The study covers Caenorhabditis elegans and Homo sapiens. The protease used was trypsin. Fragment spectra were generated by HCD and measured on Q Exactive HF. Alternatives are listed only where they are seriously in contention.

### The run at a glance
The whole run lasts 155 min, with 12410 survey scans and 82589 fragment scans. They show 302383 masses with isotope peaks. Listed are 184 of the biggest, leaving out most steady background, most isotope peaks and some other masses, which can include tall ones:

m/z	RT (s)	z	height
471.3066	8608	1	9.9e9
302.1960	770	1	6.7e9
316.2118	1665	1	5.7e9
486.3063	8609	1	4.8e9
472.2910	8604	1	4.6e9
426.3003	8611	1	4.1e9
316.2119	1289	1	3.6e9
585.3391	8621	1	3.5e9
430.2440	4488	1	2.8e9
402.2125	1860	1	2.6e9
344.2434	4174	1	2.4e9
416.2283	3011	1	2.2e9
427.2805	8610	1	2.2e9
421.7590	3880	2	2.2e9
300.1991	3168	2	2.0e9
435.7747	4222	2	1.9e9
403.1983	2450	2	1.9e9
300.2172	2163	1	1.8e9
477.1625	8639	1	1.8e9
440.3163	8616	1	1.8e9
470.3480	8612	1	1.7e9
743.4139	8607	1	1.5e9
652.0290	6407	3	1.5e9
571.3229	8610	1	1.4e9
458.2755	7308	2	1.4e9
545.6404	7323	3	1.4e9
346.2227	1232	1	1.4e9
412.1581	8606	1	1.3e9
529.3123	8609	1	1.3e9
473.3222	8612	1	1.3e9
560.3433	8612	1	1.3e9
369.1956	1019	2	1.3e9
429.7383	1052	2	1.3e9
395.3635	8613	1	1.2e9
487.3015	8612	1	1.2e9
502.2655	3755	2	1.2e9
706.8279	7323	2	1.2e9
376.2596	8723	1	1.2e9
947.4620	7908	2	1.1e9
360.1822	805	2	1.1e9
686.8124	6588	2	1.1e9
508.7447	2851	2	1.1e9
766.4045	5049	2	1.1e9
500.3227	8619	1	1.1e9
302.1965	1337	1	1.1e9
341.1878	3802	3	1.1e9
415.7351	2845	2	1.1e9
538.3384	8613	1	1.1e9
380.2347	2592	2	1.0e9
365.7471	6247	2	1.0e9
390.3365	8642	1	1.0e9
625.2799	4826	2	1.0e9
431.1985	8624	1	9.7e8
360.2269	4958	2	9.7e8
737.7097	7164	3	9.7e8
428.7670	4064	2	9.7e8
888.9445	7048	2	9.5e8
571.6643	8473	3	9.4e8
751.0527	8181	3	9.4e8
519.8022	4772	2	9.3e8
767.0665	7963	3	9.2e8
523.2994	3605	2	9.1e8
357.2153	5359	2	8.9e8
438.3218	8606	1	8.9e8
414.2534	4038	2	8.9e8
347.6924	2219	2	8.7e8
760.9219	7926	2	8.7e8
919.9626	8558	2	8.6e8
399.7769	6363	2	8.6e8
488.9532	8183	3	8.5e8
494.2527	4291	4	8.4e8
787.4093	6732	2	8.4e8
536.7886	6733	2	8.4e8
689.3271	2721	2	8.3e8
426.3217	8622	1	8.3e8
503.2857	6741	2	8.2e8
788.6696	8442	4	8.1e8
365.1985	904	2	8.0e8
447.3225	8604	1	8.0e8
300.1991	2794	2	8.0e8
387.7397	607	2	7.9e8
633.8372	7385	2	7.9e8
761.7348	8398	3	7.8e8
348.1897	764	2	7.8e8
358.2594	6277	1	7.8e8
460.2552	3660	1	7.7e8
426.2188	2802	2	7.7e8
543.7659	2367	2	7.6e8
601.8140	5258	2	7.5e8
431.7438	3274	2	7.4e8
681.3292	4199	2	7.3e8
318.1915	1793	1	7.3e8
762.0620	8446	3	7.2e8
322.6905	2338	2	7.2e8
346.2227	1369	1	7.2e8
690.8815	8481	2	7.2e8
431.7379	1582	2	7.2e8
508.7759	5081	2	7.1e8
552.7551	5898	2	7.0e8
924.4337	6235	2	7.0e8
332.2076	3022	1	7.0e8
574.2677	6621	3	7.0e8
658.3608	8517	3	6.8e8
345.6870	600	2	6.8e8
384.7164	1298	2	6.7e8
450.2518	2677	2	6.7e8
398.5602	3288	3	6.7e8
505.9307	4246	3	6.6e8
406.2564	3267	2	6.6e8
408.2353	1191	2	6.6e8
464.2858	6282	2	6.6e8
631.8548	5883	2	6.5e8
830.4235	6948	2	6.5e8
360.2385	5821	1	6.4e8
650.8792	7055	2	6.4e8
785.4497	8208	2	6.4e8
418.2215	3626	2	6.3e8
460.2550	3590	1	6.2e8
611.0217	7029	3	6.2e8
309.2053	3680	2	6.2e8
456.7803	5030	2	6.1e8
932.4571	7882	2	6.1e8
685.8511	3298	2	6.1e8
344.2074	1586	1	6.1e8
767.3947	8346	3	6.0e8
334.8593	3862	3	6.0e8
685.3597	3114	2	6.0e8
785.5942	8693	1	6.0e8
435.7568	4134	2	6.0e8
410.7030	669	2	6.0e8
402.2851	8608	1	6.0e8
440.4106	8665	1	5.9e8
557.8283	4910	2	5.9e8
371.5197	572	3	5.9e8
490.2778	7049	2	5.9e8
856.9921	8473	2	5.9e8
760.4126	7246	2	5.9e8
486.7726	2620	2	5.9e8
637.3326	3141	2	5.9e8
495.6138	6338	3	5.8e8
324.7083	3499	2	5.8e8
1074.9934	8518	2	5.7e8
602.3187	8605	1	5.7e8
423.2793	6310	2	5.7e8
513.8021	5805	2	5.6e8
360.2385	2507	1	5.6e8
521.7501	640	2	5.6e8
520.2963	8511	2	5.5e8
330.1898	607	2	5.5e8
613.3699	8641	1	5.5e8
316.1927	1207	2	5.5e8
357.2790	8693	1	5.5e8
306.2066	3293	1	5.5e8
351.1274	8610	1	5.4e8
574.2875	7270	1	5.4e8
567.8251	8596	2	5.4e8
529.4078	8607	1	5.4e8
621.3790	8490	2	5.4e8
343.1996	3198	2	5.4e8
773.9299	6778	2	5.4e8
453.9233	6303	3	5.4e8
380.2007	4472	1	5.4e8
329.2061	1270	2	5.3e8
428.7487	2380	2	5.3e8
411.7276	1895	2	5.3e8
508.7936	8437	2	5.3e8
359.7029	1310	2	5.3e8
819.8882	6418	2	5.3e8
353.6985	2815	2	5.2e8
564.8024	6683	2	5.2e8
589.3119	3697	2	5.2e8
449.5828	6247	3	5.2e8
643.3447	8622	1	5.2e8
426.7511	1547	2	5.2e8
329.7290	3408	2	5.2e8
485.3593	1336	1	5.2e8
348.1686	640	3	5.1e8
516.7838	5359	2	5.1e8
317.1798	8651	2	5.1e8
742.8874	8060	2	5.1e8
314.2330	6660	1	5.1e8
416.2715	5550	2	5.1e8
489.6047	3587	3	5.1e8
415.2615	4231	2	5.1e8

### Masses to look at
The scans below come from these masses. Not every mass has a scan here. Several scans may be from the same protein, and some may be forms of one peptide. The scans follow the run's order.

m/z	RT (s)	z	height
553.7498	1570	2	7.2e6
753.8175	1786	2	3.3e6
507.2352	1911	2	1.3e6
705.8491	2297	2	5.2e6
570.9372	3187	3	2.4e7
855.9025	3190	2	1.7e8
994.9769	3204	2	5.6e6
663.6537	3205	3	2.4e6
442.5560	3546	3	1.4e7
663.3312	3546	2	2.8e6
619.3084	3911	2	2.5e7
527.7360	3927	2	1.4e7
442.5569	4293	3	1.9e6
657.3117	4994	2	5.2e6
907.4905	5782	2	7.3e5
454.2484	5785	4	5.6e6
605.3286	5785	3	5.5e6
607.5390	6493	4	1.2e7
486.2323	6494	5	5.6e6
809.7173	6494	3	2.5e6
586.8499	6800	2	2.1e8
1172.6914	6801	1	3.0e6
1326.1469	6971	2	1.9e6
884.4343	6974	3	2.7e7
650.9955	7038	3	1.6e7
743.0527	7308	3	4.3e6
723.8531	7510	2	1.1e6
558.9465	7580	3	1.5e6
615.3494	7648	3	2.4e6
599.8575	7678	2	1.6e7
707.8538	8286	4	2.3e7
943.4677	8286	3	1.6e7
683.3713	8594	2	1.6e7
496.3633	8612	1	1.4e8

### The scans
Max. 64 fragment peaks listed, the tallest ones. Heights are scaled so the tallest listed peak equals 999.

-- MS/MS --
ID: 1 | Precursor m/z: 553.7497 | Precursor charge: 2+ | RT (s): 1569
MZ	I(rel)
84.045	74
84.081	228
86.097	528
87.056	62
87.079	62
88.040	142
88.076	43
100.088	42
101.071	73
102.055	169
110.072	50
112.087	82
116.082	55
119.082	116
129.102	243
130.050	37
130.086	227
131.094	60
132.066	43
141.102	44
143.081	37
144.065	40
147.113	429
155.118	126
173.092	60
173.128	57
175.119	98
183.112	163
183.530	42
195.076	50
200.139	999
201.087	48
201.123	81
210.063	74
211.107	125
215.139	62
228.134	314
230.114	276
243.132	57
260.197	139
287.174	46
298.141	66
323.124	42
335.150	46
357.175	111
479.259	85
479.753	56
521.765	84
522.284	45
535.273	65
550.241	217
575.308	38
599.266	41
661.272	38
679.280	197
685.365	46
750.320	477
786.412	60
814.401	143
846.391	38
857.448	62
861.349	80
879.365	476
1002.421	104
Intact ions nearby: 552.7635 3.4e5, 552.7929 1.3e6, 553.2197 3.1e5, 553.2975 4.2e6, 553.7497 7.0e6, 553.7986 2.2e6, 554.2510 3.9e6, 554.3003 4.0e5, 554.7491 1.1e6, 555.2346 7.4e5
Candidates, best first:
#1 NLEAETNC(+57.02)R [secure]
Protein: K Homology domain-containing protein (vgln-1, Q17832)
What each peak is: 84.045 = immonium E-18, 86.097 = immonium L/I, 87.056 = a1, 102.055 = immonium E, 112.087 = immonium R-17, 173.092 = internal EA-28, 175.119 = y1, 200.139 = a2, 201.087 = internal EA, 211.107 = b2-17, 215.139 = internal LE-28, 228.134 = b2, 243.132 = internal LE, 335.150 = y2, 357.175 = b3, 550.241 = y4, 661.272 = y5-18, 679.280 = y5, 750.320 = y6, 861.349 = y7-18, 879.365 = y7

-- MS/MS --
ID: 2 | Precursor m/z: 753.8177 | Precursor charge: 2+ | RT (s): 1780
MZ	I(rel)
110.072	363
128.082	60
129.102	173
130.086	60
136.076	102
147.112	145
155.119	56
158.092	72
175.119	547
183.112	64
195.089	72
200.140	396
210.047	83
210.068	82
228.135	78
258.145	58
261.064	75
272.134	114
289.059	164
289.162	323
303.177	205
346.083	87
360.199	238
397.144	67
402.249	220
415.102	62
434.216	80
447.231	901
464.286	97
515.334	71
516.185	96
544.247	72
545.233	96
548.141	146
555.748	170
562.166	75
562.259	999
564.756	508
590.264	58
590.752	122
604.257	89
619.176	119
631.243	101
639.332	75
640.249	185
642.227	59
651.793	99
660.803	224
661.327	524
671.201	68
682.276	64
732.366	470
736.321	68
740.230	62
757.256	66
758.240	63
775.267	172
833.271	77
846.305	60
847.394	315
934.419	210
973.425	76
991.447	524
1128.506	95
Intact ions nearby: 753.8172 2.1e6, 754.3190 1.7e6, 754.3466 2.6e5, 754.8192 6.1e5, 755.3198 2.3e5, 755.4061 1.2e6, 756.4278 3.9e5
Candidates, best first:
#1 NIC(+47.98)HGSDAVDSANR [probable]
Protein: Nucleoside diphosphate kinase (ndk-1, Q93576)
What each peak is: 110.072 = immonium H, 158.092 = y1-17, 175.119 = y1, 195.089 = internal HG, 200.140 = a2, 228.135 = b2, 261.064 = internal C(+47.98)H-28, 272.134 = y2-17, 289.059 = internal C(+47.98)H, 289.162 = y2, 346.083 = internal C(+47.98)HG, 360.199 = y3, 397.144 = internal HGSD, 447.231 = y4, 516.185 = b4, 544.247 = y5-18, 545.233 = y5-17, 555.748 = y11-18(2+), 562.259 = y5, 564.756 = y11(2+), 631.243 = y12-18(2+), 640.249 = y12(2+), 642.227 = b6-18, 661.327 = y6, 732.366 = y7, 757.256 = b7-18, 758.240 = b7-17, 775.267 = b7, 846.305 = b8, 847.394 = y8, 934.419 = y9, 973.425 = y10-18, 991.447 = y10, 1128.506 = y11

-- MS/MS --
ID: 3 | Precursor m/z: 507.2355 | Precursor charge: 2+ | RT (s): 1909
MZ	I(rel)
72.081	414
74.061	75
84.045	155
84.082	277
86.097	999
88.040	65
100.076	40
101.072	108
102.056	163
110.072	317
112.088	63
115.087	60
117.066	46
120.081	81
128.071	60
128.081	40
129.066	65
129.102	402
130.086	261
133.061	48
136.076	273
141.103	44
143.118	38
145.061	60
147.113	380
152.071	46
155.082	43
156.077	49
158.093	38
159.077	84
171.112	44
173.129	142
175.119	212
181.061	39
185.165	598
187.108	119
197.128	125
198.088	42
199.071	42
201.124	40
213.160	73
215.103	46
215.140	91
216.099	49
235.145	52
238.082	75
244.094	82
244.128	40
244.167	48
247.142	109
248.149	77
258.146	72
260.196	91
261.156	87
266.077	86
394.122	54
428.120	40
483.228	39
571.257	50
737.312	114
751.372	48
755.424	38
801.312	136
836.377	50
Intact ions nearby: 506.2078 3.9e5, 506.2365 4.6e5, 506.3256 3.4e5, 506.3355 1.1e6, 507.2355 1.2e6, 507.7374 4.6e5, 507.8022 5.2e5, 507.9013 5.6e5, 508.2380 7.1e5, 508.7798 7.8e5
Candidates, best first:
#1 LVDDYM(+15.99)NK [probable]
Protein: Alcohol dehydrogenase class-3 (adh-5, Q17335)
What each peak is: 72.081 = immonium V, 84.082 = immonium K-17, 86.097 = immonium L/I, 88.040 = immonium D, 129.102 = y1-18, 130.086 = y1-17, 136.076 = immonium Y, 147.113 = y1, 185.165 = a2, 187.108 = internal VD-28, 213.160 = b2, 215.103 = internal VD, 244.128 = y2-17, 261.156 = y2, 571.257 = y4, 737.312 = y6-64, 801.312 = y6, 836.377 = y7-64

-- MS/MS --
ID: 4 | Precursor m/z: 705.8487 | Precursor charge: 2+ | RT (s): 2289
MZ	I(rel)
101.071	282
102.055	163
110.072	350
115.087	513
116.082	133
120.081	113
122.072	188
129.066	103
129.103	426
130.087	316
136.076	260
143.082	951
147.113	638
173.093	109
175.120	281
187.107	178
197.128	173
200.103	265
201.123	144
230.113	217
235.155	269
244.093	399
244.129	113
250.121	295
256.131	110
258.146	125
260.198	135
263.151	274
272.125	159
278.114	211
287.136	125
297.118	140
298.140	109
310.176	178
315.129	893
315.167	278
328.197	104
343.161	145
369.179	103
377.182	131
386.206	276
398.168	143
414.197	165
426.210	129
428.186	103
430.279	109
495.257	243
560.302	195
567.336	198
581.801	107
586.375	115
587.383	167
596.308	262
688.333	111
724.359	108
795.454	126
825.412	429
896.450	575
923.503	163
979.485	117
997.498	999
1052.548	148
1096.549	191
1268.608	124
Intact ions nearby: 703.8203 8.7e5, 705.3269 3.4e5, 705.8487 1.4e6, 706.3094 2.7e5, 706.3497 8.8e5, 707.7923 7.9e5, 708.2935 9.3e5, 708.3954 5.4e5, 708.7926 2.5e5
Candidates, best first:
#1 AAGDVTATQTNAYK [secure]
Protein: LAMP family protein lmp-1 (lmp-1, Q11117)
What each peak is: 101.071 = immonium Q, 115.087 = a2, 129.066 = internal AG, 129.103 = y1-18, 130.087 = y1-17, 136.076 = immonium Y, 143.082 = b2, 147.113 = y1, 173.093 = internal TA, 200.103 = b3, 201.123 = internal VT, 230.113 = internal TQ, 244.093 = internal AGD, 272.125 = internal GDV, 287.136 = a4, 297.118 = b4-18, 310.176 = y2, 315.129 = b4, 343.161 = internal AGDV, 386.206 = a5, 414.197 = b5, 495.257 = y4, 596.308 = y5, 724.359 = y6, 825.412 = y7, 896.450 = y8, 979.485 = y9-18, 997.498 = y9, 1096.549 = y10, 1268.608 = y12

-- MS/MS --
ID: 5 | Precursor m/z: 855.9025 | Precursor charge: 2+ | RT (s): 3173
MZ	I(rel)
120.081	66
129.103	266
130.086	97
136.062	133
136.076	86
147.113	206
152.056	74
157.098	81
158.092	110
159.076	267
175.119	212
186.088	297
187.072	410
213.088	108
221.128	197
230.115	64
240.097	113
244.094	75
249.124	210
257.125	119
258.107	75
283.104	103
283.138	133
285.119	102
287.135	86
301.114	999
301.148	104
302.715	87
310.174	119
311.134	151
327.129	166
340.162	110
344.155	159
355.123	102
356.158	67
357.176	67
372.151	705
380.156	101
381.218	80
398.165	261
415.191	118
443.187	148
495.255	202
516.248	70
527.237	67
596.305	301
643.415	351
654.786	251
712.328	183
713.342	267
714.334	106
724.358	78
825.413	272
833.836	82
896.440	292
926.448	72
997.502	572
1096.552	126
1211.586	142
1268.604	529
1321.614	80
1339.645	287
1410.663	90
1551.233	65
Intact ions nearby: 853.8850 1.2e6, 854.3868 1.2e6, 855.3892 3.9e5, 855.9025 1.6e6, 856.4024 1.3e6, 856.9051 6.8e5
Relative to scan 4, the neutral mass is about 300.11 Da heavier. The peaks in common include scan 4's y4, y5, y6, y7, y8, y9, y10 and y12. Shifted by that mass: that scan's b2 to 443.187 (b5 here).
Candidates, best first:
#1 DANAAGDVTATQTNAYK [secure]
Protein: LAMP family protein lmp-1 (lmp-1, Q11117)
What each peak is: 129.103 = y1-18, 130.086 = y1-17, 136.076 = immonium Y, 147.113 = y1, 158.092 = internal AN-28, 159.076 = a2, 186.088 = internal AN, 187.072 = b2, 230.115 = internal TQ, 244.094 = internal AGD, 257.125 = internal ANA, 283.104 = b3-18, 283.138 = internal ATQ-18, 287.135 = internal TNA, 301.114 = b3, 301.148 = internal ATQ, 310.174 = y2, 344.155 = a4, 355.123 = b4-17, 372.151 = b4, 381.218 = y3, 415.191 = a5, 443.187 = b5, 495.255 = y4, 596.305 = y5, 724.358 = y6, 825.413 = y7, 896.440 = y8, 997.502 = y9, 1096.552 = y10, 1211.586 = y11, 1268.604 = y12, 1321.614 = y13-18, 1339.645 = y13, 1410.663 = y14

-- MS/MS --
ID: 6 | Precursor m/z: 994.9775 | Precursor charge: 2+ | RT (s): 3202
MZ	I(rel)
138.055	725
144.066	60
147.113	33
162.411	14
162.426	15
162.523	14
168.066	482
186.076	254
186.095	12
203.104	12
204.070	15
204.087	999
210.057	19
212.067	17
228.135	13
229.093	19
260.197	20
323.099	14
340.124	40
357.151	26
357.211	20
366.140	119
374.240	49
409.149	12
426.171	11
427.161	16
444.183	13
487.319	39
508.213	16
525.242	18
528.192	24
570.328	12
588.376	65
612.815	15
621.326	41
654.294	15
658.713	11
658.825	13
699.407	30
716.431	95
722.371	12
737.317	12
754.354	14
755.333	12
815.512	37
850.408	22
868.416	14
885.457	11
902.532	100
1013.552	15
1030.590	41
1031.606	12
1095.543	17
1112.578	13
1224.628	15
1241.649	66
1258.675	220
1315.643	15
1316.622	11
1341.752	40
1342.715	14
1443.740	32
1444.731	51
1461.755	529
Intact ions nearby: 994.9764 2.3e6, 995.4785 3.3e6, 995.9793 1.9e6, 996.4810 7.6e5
Candidates, best first:
#1 NN(+730.26)QSVQTLNIK [probable]
Protein: LAMP family protein lmp-1 (lmp-1, Q11117)
What each peak is: 138.055 = oxonium HexNAc fragment, 144.066 = oxonium HexNAc fragment, 147.113 = y1, 168.066 = oxonium HexNAc-2H2O, 186.076 = oxonium HexNAc-H2O, 204.087 = oxonium HexNAc, 212.067 = b2-17, 228.135 = internal VQ, 229.093 = b2, 260.197 = y2, 340.124 = b3-17, 357.151 = b3, 357.211 = y3-17, 366.140 = oxonium HexHexNAc, 374.240 = y3, 426.171 = b4-18, 427.161 = b4-17, 444.183 = b4, 487.319 = y4, 525.242 = b5-18, 528.192 = oxonium Hex2HexNAc, 588.376 = y5, 654.294 = b6-17, 699.407 = y6-17, 716.431 = y6, 754.354 = b7-18, 755.333 = b7-17, 868.416 = b8-17, 902.532 = y8, 1013.552 = y9-17, 1030.590 = y9, 1095.543 = b10-17, 1112.578 = b10, 1258.675 = Y0, 1461.755 = Y1

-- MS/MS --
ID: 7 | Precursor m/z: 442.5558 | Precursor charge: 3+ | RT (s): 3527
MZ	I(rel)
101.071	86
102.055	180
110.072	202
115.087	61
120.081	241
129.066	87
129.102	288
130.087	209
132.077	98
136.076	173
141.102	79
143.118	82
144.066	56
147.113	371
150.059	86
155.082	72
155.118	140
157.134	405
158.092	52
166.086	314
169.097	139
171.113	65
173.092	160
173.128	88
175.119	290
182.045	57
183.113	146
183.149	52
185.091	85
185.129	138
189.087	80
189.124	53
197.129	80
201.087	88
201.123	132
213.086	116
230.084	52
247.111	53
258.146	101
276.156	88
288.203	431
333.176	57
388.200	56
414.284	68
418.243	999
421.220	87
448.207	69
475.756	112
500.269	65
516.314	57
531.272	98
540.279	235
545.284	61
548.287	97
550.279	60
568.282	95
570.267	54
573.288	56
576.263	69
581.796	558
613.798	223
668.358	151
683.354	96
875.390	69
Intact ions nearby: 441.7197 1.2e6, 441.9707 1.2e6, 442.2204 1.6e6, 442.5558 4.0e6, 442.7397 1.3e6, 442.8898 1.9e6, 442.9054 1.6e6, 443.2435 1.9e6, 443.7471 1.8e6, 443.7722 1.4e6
Candidates, best first:
#1 VM(+15.99)EDYRVEIR [secure]
Protein: K Homology domain-containing protein (vgln-1, Q17832)
What each peak is: 102.055 = immonium E, 136.076 = immonium Y, 158.092 = y1-17, 175.119 = y1, 183.113 = b2-64, 247.111 = b2, 288.203 = y2, 418.243 = y6(2+), 475.756 = y7(2+), 516.314 = y4, 531.272 = y8-18(2+), 540.279 = y8(2+), 548.287 = internal YRVE, 581.796 = y9-64(2+), 613.798 = y9(2+)

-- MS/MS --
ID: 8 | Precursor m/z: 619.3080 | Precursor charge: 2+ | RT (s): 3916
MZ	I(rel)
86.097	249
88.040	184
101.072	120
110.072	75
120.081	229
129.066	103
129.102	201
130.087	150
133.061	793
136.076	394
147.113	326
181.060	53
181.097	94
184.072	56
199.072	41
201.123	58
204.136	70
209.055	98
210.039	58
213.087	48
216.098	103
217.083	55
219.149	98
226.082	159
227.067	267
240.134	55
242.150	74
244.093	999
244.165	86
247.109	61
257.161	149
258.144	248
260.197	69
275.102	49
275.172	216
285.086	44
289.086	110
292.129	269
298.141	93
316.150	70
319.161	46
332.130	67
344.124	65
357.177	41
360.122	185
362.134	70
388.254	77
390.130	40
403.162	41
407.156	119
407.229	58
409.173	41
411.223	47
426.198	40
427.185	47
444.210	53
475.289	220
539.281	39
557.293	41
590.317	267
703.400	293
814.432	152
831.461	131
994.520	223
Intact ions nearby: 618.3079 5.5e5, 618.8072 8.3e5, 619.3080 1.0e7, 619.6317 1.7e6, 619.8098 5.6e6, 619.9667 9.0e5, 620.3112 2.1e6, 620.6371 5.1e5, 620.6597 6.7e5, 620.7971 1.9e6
Candidates, best first:
#1 DQYQIDSIQK [secure]
Protein: DUF3810 domain-containing protein (C23H3.2, H2KYX4)
What each peak is: 86.097 = immonium L/I, 88.040 = a1, 101.072 = immonium Q, 129.102 = y1-18, 130.087 = y1-17, 136.076 = immonium Y, 147.113 = y1, 201.123 = internal SI, 216.098 = a2, 226.082 = b2-18, 227.067 = b2-17, 242.150 = internal QI, 244.093 = b2, 257.161 = y2-18, 258.144 = y2-17, 275.172 = y2, 292.129 = internal QY, 298.141 = internal IDS-18, 316.150 = internal IDS, 357.177 = internal QID, 388.254 = y3, 390.130 = b3-17, 407.156 = b3, 407.229 = y7-18(2+), 444.210 = internal QIDS, 475.289 = y4, 590.317 = y5, 703.400 = y6, 814.432 = y7-17, 831.461 = y7, 994.520 = y8

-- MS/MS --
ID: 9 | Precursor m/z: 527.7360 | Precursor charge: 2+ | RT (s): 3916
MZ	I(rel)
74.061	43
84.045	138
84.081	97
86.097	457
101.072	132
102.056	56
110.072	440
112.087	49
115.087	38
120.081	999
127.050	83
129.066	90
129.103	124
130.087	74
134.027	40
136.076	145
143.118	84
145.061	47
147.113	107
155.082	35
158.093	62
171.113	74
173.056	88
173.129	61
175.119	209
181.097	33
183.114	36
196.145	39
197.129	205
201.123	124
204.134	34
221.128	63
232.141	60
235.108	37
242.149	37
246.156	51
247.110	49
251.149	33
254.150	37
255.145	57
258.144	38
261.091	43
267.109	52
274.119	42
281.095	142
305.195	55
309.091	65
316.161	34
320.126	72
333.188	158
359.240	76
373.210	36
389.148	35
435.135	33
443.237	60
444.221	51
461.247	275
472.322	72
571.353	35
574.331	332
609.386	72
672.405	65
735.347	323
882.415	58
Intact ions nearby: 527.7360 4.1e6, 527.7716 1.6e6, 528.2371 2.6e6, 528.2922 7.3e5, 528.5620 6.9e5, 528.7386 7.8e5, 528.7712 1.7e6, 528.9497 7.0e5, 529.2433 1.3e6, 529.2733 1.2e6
Candidates, best first: unassigned

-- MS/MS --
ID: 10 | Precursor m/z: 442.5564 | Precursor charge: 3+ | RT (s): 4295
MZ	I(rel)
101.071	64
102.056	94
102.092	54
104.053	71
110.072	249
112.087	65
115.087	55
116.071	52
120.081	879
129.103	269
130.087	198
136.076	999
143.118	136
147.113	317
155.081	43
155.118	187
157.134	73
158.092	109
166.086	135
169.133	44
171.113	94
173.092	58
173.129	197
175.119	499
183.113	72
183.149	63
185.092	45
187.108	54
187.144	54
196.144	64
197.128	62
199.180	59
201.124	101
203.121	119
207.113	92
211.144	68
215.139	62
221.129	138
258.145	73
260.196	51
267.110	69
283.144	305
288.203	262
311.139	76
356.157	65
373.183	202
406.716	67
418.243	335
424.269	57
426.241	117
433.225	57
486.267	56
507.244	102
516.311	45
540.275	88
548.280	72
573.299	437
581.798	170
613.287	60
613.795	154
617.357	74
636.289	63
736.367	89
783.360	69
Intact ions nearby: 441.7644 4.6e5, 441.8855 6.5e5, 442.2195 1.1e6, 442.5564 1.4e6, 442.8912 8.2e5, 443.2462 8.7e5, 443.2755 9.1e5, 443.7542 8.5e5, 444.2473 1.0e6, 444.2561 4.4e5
Same precursor as scan 7, but 13 min later. Shared peaks include that scan's y1, y2, y4, y6(2+), y8(2+) and y9(2+).
Candidates, best first:
#1 VM(+15.99)EDYRVEIR [secure]
Protein: K Homology domain-containing protein (vgln-1, Q17832)
What each peak is: 102.056 = immonium E, 104.053 = immonium M, 112.087 = immonium R-17, 136.076 = immonium Y, 158.092 = y1-17, 175.119 = y1, 183.113 = b2-64, 288.203 = y2, 418.243 = y6(2+), 516.311 = y4, 540.275 = y8(2+), 548.280 = internal YRVE, 581.798 = y9-64(2+), 613.795 = y9(2+)

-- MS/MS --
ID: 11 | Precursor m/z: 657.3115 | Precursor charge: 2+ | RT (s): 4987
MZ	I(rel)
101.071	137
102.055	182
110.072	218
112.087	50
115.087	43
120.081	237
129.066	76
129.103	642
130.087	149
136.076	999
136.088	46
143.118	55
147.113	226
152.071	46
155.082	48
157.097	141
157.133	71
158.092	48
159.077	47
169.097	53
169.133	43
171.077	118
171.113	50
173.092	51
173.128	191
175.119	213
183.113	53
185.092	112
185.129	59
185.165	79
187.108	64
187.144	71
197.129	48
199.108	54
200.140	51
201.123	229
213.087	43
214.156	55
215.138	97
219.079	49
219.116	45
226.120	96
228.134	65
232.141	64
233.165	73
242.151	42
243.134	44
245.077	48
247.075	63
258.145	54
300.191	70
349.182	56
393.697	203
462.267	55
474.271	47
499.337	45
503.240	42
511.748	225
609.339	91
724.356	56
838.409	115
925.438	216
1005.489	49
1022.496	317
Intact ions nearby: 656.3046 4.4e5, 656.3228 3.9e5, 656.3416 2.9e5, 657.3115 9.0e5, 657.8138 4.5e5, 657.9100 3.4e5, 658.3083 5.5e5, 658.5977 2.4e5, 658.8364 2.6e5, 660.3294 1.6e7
Candidates, best first:
#1 GAYPSNDFLSSR [secure]
Protein: Clc-like protein (nsy-4, Q9N419)
What each peak is: 101.071 = a2, 112.087 = immonium R-17, 120.081 = immonium F, 129.066 = b2, 136.076 = immonium Y, 158.092 = y1-17, 175.119 = y1, 349.182 = y3, 462.267 = y4, 503.240 = y9-17(2+), 511.748 = y9(2+), 609.339 = y5, 724.356 = y6, 838.409 = y7, 925.438 = y8, 1022.496 = y9

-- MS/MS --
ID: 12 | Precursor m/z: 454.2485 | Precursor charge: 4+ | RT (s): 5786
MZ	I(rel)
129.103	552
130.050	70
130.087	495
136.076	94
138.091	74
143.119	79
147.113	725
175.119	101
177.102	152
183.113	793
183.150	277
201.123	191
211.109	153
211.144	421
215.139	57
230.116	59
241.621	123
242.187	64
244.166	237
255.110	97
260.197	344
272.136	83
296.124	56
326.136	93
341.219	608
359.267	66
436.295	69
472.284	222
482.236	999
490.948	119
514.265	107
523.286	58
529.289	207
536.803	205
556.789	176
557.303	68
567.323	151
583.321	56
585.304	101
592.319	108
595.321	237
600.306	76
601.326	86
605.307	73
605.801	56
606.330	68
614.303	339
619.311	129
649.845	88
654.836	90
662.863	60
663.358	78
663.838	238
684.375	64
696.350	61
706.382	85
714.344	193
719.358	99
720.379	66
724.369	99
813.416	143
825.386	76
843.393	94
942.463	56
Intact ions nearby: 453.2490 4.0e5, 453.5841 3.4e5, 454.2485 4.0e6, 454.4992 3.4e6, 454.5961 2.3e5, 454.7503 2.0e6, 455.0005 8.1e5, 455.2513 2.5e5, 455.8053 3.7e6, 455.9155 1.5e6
Candidates, best first:
#1 EVDRLEELRDAEVLK [secure]
Protein: Levamisole resistant protein 11 (lev-11, K8FDX2)
What each peak is: 129.103 = y1-18, 130.087 = y1-17, 147.113 = y1, 201.123 = a2, 211.109 = b2-18, 241.621 = b4-18(2+), 242.187 = y2-18, 260.197 = y2, 272.136 = internal DR, 326.136 = b3-18, 359.267 = y3, 472.284 = y8(2+), 482.236 = b4-18, 490.948 = y12(3+), 514.265 = internal DRLE, 529.289 = y13(3+), 536.803 = y9(2+), 592.319 = y10-18(2+), 595.321 = b5-18, 601.326 = y10(2+), 619.311 = b10-18(2+), 654.836 = b11-18(2+), 663.838 = b11(2+), 719.358 = b12-18(2+), 724.369 = b6-18

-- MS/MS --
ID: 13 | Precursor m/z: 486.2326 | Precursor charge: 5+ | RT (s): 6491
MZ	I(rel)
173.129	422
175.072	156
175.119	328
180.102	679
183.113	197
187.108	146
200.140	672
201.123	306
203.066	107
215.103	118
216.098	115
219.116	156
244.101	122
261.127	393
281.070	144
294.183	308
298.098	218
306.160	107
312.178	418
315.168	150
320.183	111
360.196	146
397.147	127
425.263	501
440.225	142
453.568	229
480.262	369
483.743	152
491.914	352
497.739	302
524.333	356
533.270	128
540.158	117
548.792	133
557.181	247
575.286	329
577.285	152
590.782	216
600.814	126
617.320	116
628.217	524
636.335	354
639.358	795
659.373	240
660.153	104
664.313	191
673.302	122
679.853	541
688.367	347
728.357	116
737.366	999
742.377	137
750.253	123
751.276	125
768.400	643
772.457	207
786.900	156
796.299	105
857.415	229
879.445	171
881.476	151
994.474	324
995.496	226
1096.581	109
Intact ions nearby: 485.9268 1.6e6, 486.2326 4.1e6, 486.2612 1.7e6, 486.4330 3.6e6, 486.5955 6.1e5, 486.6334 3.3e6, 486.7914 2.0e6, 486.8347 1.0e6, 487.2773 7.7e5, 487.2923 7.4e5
Candidates, best first:
#1 NIC(+57.02)HGSDAVDSANREIAHWFK [probable]
Protein: Nucleoside diphosphate kinase (ndk-1, Q93576)
What each peak is: 200.140 = a2, 294.183 = y2, 397.147 = internal HGSD, 453.568 = y11(3+), 480.262 = y3, 491.914 = y12(3+), 600.814 = y9(2+), 617.320 = y4, 636.335 = y10(2+), 679.853 = y11(2+), 728.357 = y12-18(2+), 737.366 = y12(2+), 786.900 = y13(2+)

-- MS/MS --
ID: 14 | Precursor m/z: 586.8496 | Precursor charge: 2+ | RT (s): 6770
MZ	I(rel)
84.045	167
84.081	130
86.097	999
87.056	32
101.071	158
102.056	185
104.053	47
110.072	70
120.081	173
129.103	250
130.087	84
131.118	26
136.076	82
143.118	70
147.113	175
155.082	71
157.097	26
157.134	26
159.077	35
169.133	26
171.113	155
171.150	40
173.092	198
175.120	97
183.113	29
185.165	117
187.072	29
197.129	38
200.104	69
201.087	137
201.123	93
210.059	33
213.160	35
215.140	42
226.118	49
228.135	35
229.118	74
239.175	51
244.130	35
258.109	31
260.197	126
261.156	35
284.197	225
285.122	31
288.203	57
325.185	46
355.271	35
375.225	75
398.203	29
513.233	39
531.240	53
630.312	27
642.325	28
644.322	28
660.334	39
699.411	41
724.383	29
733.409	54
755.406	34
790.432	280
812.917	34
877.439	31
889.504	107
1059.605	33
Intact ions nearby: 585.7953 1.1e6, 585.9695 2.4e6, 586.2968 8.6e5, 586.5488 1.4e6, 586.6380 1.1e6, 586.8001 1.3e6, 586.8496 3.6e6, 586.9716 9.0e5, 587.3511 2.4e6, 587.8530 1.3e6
Candidates, best first:
#1 LGLVGGSTIDIK [secure]
Protein: LAMP family protein lmp-1 (lmp-1, Q11117)
What each peak is: 84.081 = immonium K-17, 86.097 = immonium L/I, 129.103 = y1-18, 130.087 = y1-17, 143.118 = a2, 147.113 = y1, 157.097 = internal VG, 171.113 = b2, 185.165 = internal LV-28, 197.129 = internal TI-18, 201.123 = internal ID-28, 213.160 = internal LV, 215.140 = internal TI, 229.118 = internal ID, 260.197 = y2, 284.197 = b3, 375.225 = y3, 733.409 = y7, 790.432 = y8, 889.504 = y9, 1059.605 = y11

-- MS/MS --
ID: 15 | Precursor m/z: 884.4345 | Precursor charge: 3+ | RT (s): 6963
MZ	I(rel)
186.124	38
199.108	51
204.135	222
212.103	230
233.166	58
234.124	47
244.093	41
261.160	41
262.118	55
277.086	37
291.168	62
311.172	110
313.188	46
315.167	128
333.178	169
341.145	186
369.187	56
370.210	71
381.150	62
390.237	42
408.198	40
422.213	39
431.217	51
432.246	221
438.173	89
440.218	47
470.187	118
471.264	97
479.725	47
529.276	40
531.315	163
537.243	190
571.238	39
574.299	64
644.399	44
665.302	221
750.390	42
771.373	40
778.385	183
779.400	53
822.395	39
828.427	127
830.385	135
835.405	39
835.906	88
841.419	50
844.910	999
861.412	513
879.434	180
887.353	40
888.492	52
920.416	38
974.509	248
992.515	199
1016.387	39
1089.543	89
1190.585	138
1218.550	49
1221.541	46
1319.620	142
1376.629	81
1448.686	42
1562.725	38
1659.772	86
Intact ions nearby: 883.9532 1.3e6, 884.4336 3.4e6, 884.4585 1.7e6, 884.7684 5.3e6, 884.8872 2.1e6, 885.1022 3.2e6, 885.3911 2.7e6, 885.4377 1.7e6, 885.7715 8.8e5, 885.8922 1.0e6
Candidates, best first:
#1 DQHGVQITIPNEETNSDEIVVEGK [secure]
Protein: K Homology domain-containing protein (vgln-1, Q17832)
What each peak is: 186.124 = y2-18, 204.135 = y2, 212.103 = internal PN, 244.093 = b2, 315.167 = y3-18, 333.178 = y3, 341.145 = internal PNE, 381.150 = b3, 422.213 = internal QHGV, 431.217 = b8-18(2+), 432.246 = y4, 438.173 = b4, 440.218 = b8(2+), 470.187 = internal PNEE, 531.315 = y5, 537.243 = b5, 571.238 = internal PNEET, 644.399 = y6, 665.302 = b6, 750.390 = a7, 778.385 = b7, 830.385 = y15(2+), 879.434 = b8, 974.509 = b9-18, 992.515 = b9, 1089.543 = y10, 1190.585 = y11, 1448.686 = y13, 1659.772 = y15

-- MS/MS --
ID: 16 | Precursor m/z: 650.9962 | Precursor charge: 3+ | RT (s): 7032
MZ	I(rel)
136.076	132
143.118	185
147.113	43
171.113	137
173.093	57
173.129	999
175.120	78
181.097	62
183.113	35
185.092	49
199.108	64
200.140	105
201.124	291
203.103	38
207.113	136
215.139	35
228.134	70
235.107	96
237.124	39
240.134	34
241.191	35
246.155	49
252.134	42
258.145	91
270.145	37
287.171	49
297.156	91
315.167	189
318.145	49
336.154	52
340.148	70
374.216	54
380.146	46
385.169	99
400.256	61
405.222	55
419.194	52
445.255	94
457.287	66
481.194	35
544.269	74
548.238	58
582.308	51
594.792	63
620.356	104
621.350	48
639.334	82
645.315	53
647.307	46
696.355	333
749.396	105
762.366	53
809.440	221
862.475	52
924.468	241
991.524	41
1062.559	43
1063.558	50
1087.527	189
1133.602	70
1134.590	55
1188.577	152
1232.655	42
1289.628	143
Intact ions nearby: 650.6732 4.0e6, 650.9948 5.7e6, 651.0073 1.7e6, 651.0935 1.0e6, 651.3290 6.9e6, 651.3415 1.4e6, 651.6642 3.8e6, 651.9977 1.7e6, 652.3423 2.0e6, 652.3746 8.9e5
Candidates, best first: unknown
Part of the spectrum fits: AVPTADYVAAEIEYGRPK, charge 3, m/z 650.67; its peaks: 147.113 = y1, 171.113 = b2, 457.287 = y4, 749.396 = y6, 862.475 = y7, 991.524 = y8, 1062.559 = y9, 1133.602 = y10

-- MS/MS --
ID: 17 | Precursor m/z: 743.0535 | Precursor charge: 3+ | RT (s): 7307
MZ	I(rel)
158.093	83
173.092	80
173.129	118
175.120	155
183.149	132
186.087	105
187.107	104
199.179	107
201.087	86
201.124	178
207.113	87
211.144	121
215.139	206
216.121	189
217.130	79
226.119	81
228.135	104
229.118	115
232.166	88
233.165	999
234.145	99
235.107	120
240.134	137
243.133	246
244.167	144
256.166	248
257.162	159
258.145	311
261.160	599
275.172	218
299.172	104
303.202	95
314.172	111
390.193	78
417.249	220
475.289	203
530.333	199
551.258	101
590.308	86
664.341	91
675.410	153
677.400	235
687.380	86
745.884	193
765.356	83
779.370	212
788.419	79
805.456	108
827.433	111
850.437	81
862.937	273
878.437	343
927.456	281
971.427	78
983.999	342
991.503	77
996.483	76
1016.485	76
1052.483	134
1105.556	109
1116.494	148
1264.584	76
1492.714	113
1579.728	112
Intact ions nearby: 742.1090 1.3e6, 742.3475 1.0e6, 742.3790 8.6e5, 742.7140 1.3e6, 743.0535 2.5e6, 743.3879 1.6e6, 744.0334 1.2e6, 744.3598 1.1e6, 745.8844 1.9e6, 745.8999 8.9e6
Candidates, best first:
#1 LFLEAYPRDQYQIDSIQK [probable]
Protein: DUF3810 domain-containing protein (C23H3.2, H2KYX4)
What each peak is: 233.165 = a2, 257.162 = y2-18, 258.145 = y2-17, 261.160 = b2, 275.172 = y2, 314.172 = internal LEA, 475.289 = y4, 745.884 = y12(2+), 862.937 = y14(2+), 927.456 = y15(2+), 983.999 = y16(2+)

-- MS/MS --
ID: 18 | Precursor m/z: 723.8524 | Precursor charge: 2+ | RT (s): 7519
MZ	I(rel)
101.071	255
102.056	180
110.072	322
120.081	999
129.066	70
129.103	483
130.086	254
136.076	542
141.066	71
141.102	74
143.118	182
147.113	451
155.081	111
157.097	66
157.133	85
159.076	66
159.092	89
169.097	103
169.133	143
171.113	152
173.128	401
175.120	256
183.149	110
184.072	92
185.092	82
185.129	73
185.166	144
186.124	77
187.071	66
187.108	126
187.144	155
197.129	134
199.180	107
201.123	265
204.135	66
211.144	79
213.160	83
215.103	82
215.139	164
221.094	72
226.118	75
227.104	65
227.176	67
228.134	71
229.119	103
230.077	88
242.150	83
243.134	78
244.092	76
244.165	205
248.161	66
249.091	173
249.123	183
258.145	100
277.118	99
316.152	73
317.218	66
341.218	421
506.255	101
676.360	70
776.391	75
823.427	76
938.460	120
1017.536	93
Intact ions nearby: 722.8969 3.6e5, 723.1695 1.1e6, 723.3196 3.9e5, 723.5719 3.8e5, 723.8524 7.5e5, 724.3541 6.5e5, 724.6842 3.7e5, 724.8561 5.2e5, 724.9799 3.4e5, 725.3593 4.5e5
Candidates, best first:
#1 M(+15.99)TFIDFGLSSQGK [secure]
Protein: non-specific serine/threonine protein kinase (CELE_F52C12.6, B5WWL2)
What each peak is: 101.071 = immonium Q, 120.081 = immonium F, 129.103 = y1-18, 130.086 = y1-17, 147.113 = y1, 185.092 = b2-64, 186.124 = y2-18, 187.108 = y2-17, 204.135 = y2, 221.094 = a2, 249.091 = b2, 258.145 = internal GLS, 506.255 = y5, 676.360 = y7, 823.427 = y8, 938.460 = y9

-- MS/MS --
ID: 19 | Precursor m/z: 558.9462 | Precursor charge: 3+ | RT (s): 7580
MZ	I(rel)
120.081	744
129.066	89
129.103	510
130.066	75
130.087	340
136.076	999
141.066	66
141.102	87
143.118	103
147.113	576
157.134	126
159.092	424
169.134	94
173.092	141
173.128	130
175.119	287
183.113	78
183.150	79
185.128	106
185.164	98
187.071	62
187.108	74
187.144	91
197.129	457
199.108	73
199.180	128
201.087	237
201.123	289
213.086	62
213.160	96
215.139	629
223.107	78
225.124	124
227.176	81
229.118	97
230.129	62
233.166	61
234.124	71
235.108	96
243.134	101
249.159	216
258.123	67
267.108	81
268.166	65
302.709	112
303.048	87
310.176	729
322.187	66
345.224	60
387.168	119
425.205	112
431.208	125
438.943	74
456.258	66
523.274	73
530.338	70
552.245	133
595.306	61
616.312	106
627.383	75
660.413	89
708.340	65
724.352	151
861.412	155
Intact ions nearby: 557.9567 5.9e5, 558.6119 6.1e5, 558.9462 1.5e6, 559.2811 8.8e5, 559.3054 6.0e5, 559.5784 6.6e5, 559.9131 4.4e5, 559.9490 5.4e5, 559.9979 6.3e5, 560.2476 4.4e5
Candidates, best first:
#1 ELAEWALHEAVDYK as its M+1 isotope [secure]
Protein: Protein mel-28 (mel-28, Q18508)
What each peak is: 129.103 = y1-18, 130.087 = y1-17, 136.076 = immonium Y, 147.113 = y1, 157.134 = internal LA-28, 159.092 = immonium W, 173.092 = internal AE-28, 185.128 = internal LA, 201.087 = internal AE, 215.139 = a2, 225.124 = b2-18, 230.129 = internal WA-28, 243.134 = b2, 258.123 = internal WA, 267.108 = internal HE, 310.176 = y2, 322.187 = internal ALH, 387.168 = internal AEW, 425.205 = y3, 431.208 = y7(2+), 523.274 = y9(2+), 595.306 = y5, 616.312 = y10(2+), 724.352 = y6, 861.412 = y7

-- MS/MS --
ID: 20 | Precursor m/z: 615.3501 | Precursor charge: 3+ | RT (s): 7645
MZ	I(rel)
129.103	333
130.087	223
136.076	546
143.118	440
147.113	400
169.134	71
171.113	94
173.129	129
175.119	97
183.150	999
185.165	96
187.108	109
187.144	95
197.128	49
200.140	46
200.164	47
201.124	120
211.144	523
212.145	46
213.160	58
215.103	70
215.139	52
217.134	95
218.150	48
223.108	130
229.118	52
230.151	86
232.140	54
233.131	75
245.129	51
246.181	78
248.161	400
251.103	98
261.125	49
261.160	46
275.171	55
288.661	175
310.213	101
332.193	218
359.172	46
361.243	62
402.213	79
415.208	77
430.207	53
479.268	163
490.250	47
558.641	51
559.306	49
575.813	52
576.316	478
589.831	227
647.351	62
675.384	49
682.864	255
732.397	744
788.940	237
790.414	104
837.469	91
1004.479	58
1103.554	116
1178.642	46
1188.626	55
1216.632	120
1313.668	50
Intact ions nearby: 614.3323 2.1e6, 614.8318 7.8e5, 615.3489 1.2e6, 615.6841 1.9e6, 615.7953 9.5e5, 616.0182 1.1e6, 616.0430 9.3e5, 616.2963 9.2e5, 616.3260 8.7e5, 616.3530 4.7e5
Candidates, best first:
#1 GIPIVADGGIRDVGYITK [secure]
Protein: Inosine-5'-monophosphate dehydrogenase (T22D1.3, Q9GZH3)
What each peak is: 129.103 = y1-18, 130.087 = y1-17, 136.076 = immonium Y, 143.118 = a2, 147.113 = y1, 171.113 = b2, 183.150 = internal IP-28, 185.165 = internal IV-28, 187.108 = internal DV-28, 187.144 = internal IT-28, 197.128 = internal IT-18, 211.144 = internal IP, 213.160 = internal IV, 215.103 = internal DV, 215.139 = internal IT, 230.151 = y2-18, 248.161 = y2, 310.213 = internal PIV, 332.193 = y6-17(2+), 361.243 = y3, 589.831 = y11(2+), 647.351 = y12(2+), 682.864 = y13(2+), 732.397 = y14(2+), 788.940 = y15(2+), 837.469 = y16(2+)

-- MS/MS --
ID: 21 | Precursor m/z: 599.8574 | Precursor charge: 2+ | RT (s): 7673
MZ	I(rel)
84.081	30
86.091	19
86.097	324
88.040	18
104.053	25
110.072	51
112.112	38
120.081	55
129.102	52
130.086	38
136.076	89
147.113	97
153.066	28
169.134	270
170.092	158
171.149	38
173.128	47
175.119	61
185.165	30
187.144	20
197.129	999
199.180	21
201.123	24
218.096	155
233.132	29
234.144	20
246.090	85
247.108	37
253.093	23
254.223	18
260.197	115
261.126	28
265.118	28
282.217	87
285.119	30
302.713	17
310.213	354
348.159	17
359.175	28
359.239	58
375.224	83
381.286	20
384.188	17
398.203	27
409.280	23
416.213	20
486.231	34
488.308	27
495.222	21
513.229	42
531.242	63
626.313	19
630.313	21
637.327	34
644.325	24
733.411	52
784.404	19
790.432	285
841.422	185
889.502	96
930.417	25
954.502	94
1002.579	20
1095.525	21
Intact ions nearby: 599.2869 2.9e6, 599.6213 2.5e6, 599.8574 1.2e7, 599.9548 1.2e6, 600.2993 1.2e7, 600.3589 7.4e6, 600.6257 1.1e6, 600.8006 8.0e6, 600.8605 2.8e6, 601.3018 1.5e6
Compared with scan 14, the neutral mass is about 26.02 Da heavier. Shared peaks include scan 14's y1, y2, y3, y7, y8 and y9. Moved by the same mass: scan 14's b2 to 197.129, b3 to 310.213.
Candidates, best first:
#1 (+26.02)-LGLVGGSTIDIK [probable]
Protein: LAMP family protein lmp-1 (lmp-1, Q11117)
What each peak is: 84.081 = immonium K-17, 86.097 = immonium L/I, 88.040 = immonium D, 112.112 = a1, 129.102 = y1-18, 130.086 = y1-17, 147.113 = y1, 169.134 = a2, 197.129 = b2, 260.197 = y2, 282.217 = a3, 310.213 = b3, 375.224 = y3, 381.286 = a4, 409.280 = b4, 488.308 = y4, 733.411 = y7, 790.432 = y8, 889.502 = y9, 1002.579 = y10

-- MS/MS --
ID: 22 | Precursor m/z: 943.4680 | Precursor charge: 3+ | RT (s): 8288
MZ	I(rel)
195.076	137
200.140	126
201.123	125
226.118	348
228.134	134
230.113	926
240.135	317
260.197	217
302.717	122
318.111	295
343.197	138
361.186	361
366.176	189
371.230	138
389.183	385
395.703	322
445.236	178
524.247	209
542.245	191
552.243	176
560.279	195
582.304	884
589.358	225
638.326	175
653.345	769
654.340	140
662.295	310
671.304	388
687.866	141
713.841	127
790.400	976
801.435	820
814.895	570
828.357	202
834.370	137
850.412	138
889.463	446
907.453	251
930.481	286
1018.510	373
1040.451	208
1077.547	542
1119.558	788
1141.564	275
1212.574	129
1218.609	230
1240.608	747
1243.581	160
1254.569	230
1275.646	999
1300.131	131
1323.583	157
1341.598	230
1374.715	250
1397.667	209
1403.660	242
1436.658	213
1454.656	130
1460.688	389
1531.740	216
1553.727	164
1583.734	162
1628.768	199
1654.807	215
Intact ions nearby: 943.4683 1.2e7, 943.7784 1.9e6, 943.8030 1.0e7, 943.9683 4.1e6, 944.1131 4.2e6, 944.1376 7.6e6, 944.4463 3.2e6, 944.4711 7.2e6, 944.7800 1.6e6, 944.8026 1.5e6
Candidates, best first:
#1 TQIDSTQHEVDSLVGVTEVHAPFYR [secure]
Protein: 26S proteasome non-ATPase regulatory subunit 13 (rpn-9, Q22253)
What each peak is: 201.123 = internal SL, 230.113 = b2, 343.197 = b3, 366.176 = internal HEV, 395.703 = y6(2+), 445.236 = y7(2+), 560.279 = y9(2+), 582.304 = y4, 638.326 = y11(2+), 653.345 = y5, 662.295 = b12-18(2+), 671.304 = b12(2+), 687.866 = y12(2+), 790.400 = y6, 889.463 = y7, 1018.510 = y8, 1040.451 = b9, 1119.558 = y9, 1218.609 = y10, 1243.581 = y22(2+), 1254.569 = b11, 1275.646 = y11, 1300.131 = y23(2+), 1323.583 = b12-18, 1341.598 = b12, 1374.715 = y12, 1436.658 = b13-18, 1454.656 = b13, 1553.727 = b14

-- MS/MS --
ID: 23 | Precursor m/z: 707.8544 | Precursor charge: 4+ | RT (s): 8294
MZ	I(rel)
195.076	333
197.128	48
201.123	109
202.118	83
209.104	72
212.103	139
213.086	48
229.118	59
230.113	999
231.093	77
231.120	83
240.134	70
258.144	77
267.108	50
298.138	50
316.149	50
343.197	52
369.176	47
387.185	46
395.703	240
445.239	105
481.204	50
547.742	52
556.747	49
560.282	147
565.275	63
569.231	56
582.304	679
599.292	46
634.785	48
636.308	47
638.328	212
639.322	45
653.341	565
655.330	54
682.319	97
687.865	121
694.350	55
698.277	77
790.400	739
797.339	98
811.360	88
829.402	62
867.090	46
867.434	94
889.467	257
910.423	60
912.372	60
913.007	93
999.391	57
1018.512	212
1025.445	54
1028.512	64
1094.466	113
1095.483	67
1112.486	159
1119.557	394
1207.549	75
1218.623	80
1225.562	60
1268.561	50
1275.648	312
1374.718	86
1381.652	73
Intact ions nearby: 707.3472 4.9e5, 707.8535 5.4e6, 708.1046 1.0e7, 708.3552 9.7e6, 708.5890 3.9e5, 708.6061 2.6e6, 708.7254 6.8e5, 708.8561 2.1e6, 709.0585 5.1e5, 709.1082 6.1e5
The same neutral mass as scan 22, in a different charge state and at about the same time. The peaks in common include that scan's y8, y9, y9(2+), y10, y11, y11(2+), y12 and y12(2+).
Candidates, best first:
#1 TQIDSTQHEVDSLVGVTEVHAPFYR [probable]
Protein: 26S proteasome non-ATPase regulatory subunit 13 (rpn-9, Q22253)
What each peak is: 201.123 = internal SL, 202.118 = a2, 209.104 = internal HA, 212.103 = b2-18, 213.086 = b2-17, 229.118 = internal ID, 230.113 = b2, 240.134 = internal GVT-18, 258.144 = internal GVT, 267.108 = internal HE, 298.138 = internal IDS-18, 316.149 = internal IDS, 343.197 = b3, 387.185 = internal GVTE, 395.703 = y6(2+), 445.239 = y7(2+), 481.204 = internal HEVD, 560.282 = y9(2+), 565.275 = y4-17, 582.304 = y4, 636.308 = y5-17, 638.328 = y11(2+), 653.341 = y5, 687.865 = y12(2+), 790.400 = y6, 829.402 = y22(3+), 867.090 = y23(3+), 889.467 = y7, 1018.512 = y8, 1119.557 = y9, 1218.623 = y10, 1275.648 = y11, 1374.718 = y12

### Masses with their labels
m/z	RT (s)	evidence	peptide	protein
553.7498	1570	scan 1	NLEAETNC(+57.02)R	vgln-1
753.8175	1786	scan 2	NIC(+47.98)HGSDAVDSANR	ndk-1
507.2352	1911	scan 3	LVDDYM(+15.99)NK	adh-5
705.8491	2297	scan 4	AAGDVTATQTNAYK	lmp-1
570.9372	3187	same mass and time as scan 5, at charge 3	DANAAGDVTATQTNAYK	lmp-1
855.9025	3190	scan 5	DANAAGDVTATQTNAYK	lmp-1
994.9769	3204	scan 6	NN(+730.26)QSVQTLNIK	lmp-1
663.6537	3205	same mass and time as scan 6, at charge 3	NN(+730.26)QSVQTLNIK	lmp-1
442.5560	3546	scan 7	VM(+15.99)EDYRVEIR	vgln-1
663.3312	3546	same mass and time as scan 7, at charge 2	VM(+15.99)EDYRVEIR	vgln-1
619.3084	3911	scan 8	DQYQIDSIQK	C23H3.2
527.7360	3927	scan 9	unknown	-
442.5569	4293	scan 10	VM(+15.99)EDYRVEIR	vgln-1
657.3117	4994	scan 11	GAYPSNDFLSSR	nsy-4
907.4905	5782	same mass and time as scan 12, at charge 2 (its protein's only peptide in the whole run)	EVDRLEELRDAEVLK	lev-11 (rests on one peptide)
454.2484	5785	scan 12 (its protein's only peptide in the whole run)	EVDRLEELRDAEVLK	lev-11 (rests on one peptide)
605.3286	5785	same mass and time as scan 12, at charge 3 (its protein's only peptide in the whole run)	EVDRLEELRDAEVLK	lev-11 (rests on one peptide)
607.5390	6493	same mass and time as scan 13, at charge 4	NIC(+57.02)HGSDAVDSANREIAHWFK	ndk-1
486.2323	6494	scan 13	NIC(+57.02)HGSDAVDSANREIAHWFK	ndk-1
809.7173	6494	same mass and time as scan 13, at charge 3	NIC(+57.02)HGSDAVDSANREIAHWFK	ndk-1
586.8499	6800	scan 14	LGLVGGSTIDIK	lmp-1
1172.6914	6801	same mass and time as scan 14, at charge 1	LGLVGGSTIDIK	lmp-1
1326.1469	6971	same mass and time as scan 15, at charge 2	DQHGVQITIPNEETNSDEIVVEGK	vgln-1
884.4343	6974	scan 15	DQHGVQITIPNEETNSDEIVVEGK	vgln-1
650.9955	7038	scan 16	unknown	-
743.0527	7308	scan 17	LFLEAYPRDQYQIDSIQK	C23H3.2
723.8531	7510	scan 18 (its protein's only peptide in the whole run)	M(+15.99)TFIDFGLSSQGK	non-specific serine/threonine protein kinase (B5WWL2) (rests on one peptide)
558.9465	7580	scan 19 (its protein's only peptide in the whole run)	ELAEWALHEAVDYK as its M+1 isotope	mel-28 (rests on one peptide)
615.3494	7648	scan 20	GIPIVADGGIRDVGYITK	T22D1.3
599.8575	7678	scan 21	(+26.02)-LGLVGGSTIDIK	lmp-1
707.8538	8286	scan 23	TQIDSTQHEVDSLVGVTEVHAPFYR	rpn-9
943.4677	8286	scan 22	TQIDSTQHEVDSLVGVTEVHAPFYR	rpn-9
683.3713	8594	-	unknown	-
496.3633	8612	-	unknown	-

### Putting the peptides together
- Scans 1, 7, 10 and 15: 3 peptides of K Homology domain-containing protein (vgln-1, Q17832). These scans cover residues 160-168, 446-469 and 1103-1112 of its 1220 residues.
- Scans 2 and 13: 2 peptides of Nucleoside diphosphate kinase (ndk-1, Q93576). These scans cover residues 115-135 of its 153 residues.
- Scans 4, 5, 6, 14 and 21: 4 peptides of LAMP family protein lmp-1 (lmp-1, Q11117). These scans cover residues 74-84, 136-152 and 158-169 of its 237 residues.
- Scans 8 and 17: 2 peptides of DUF3810 domain-containing protein (C23H3.2, H2KYX4). These scans cover residues 232-249 of its 349 residues.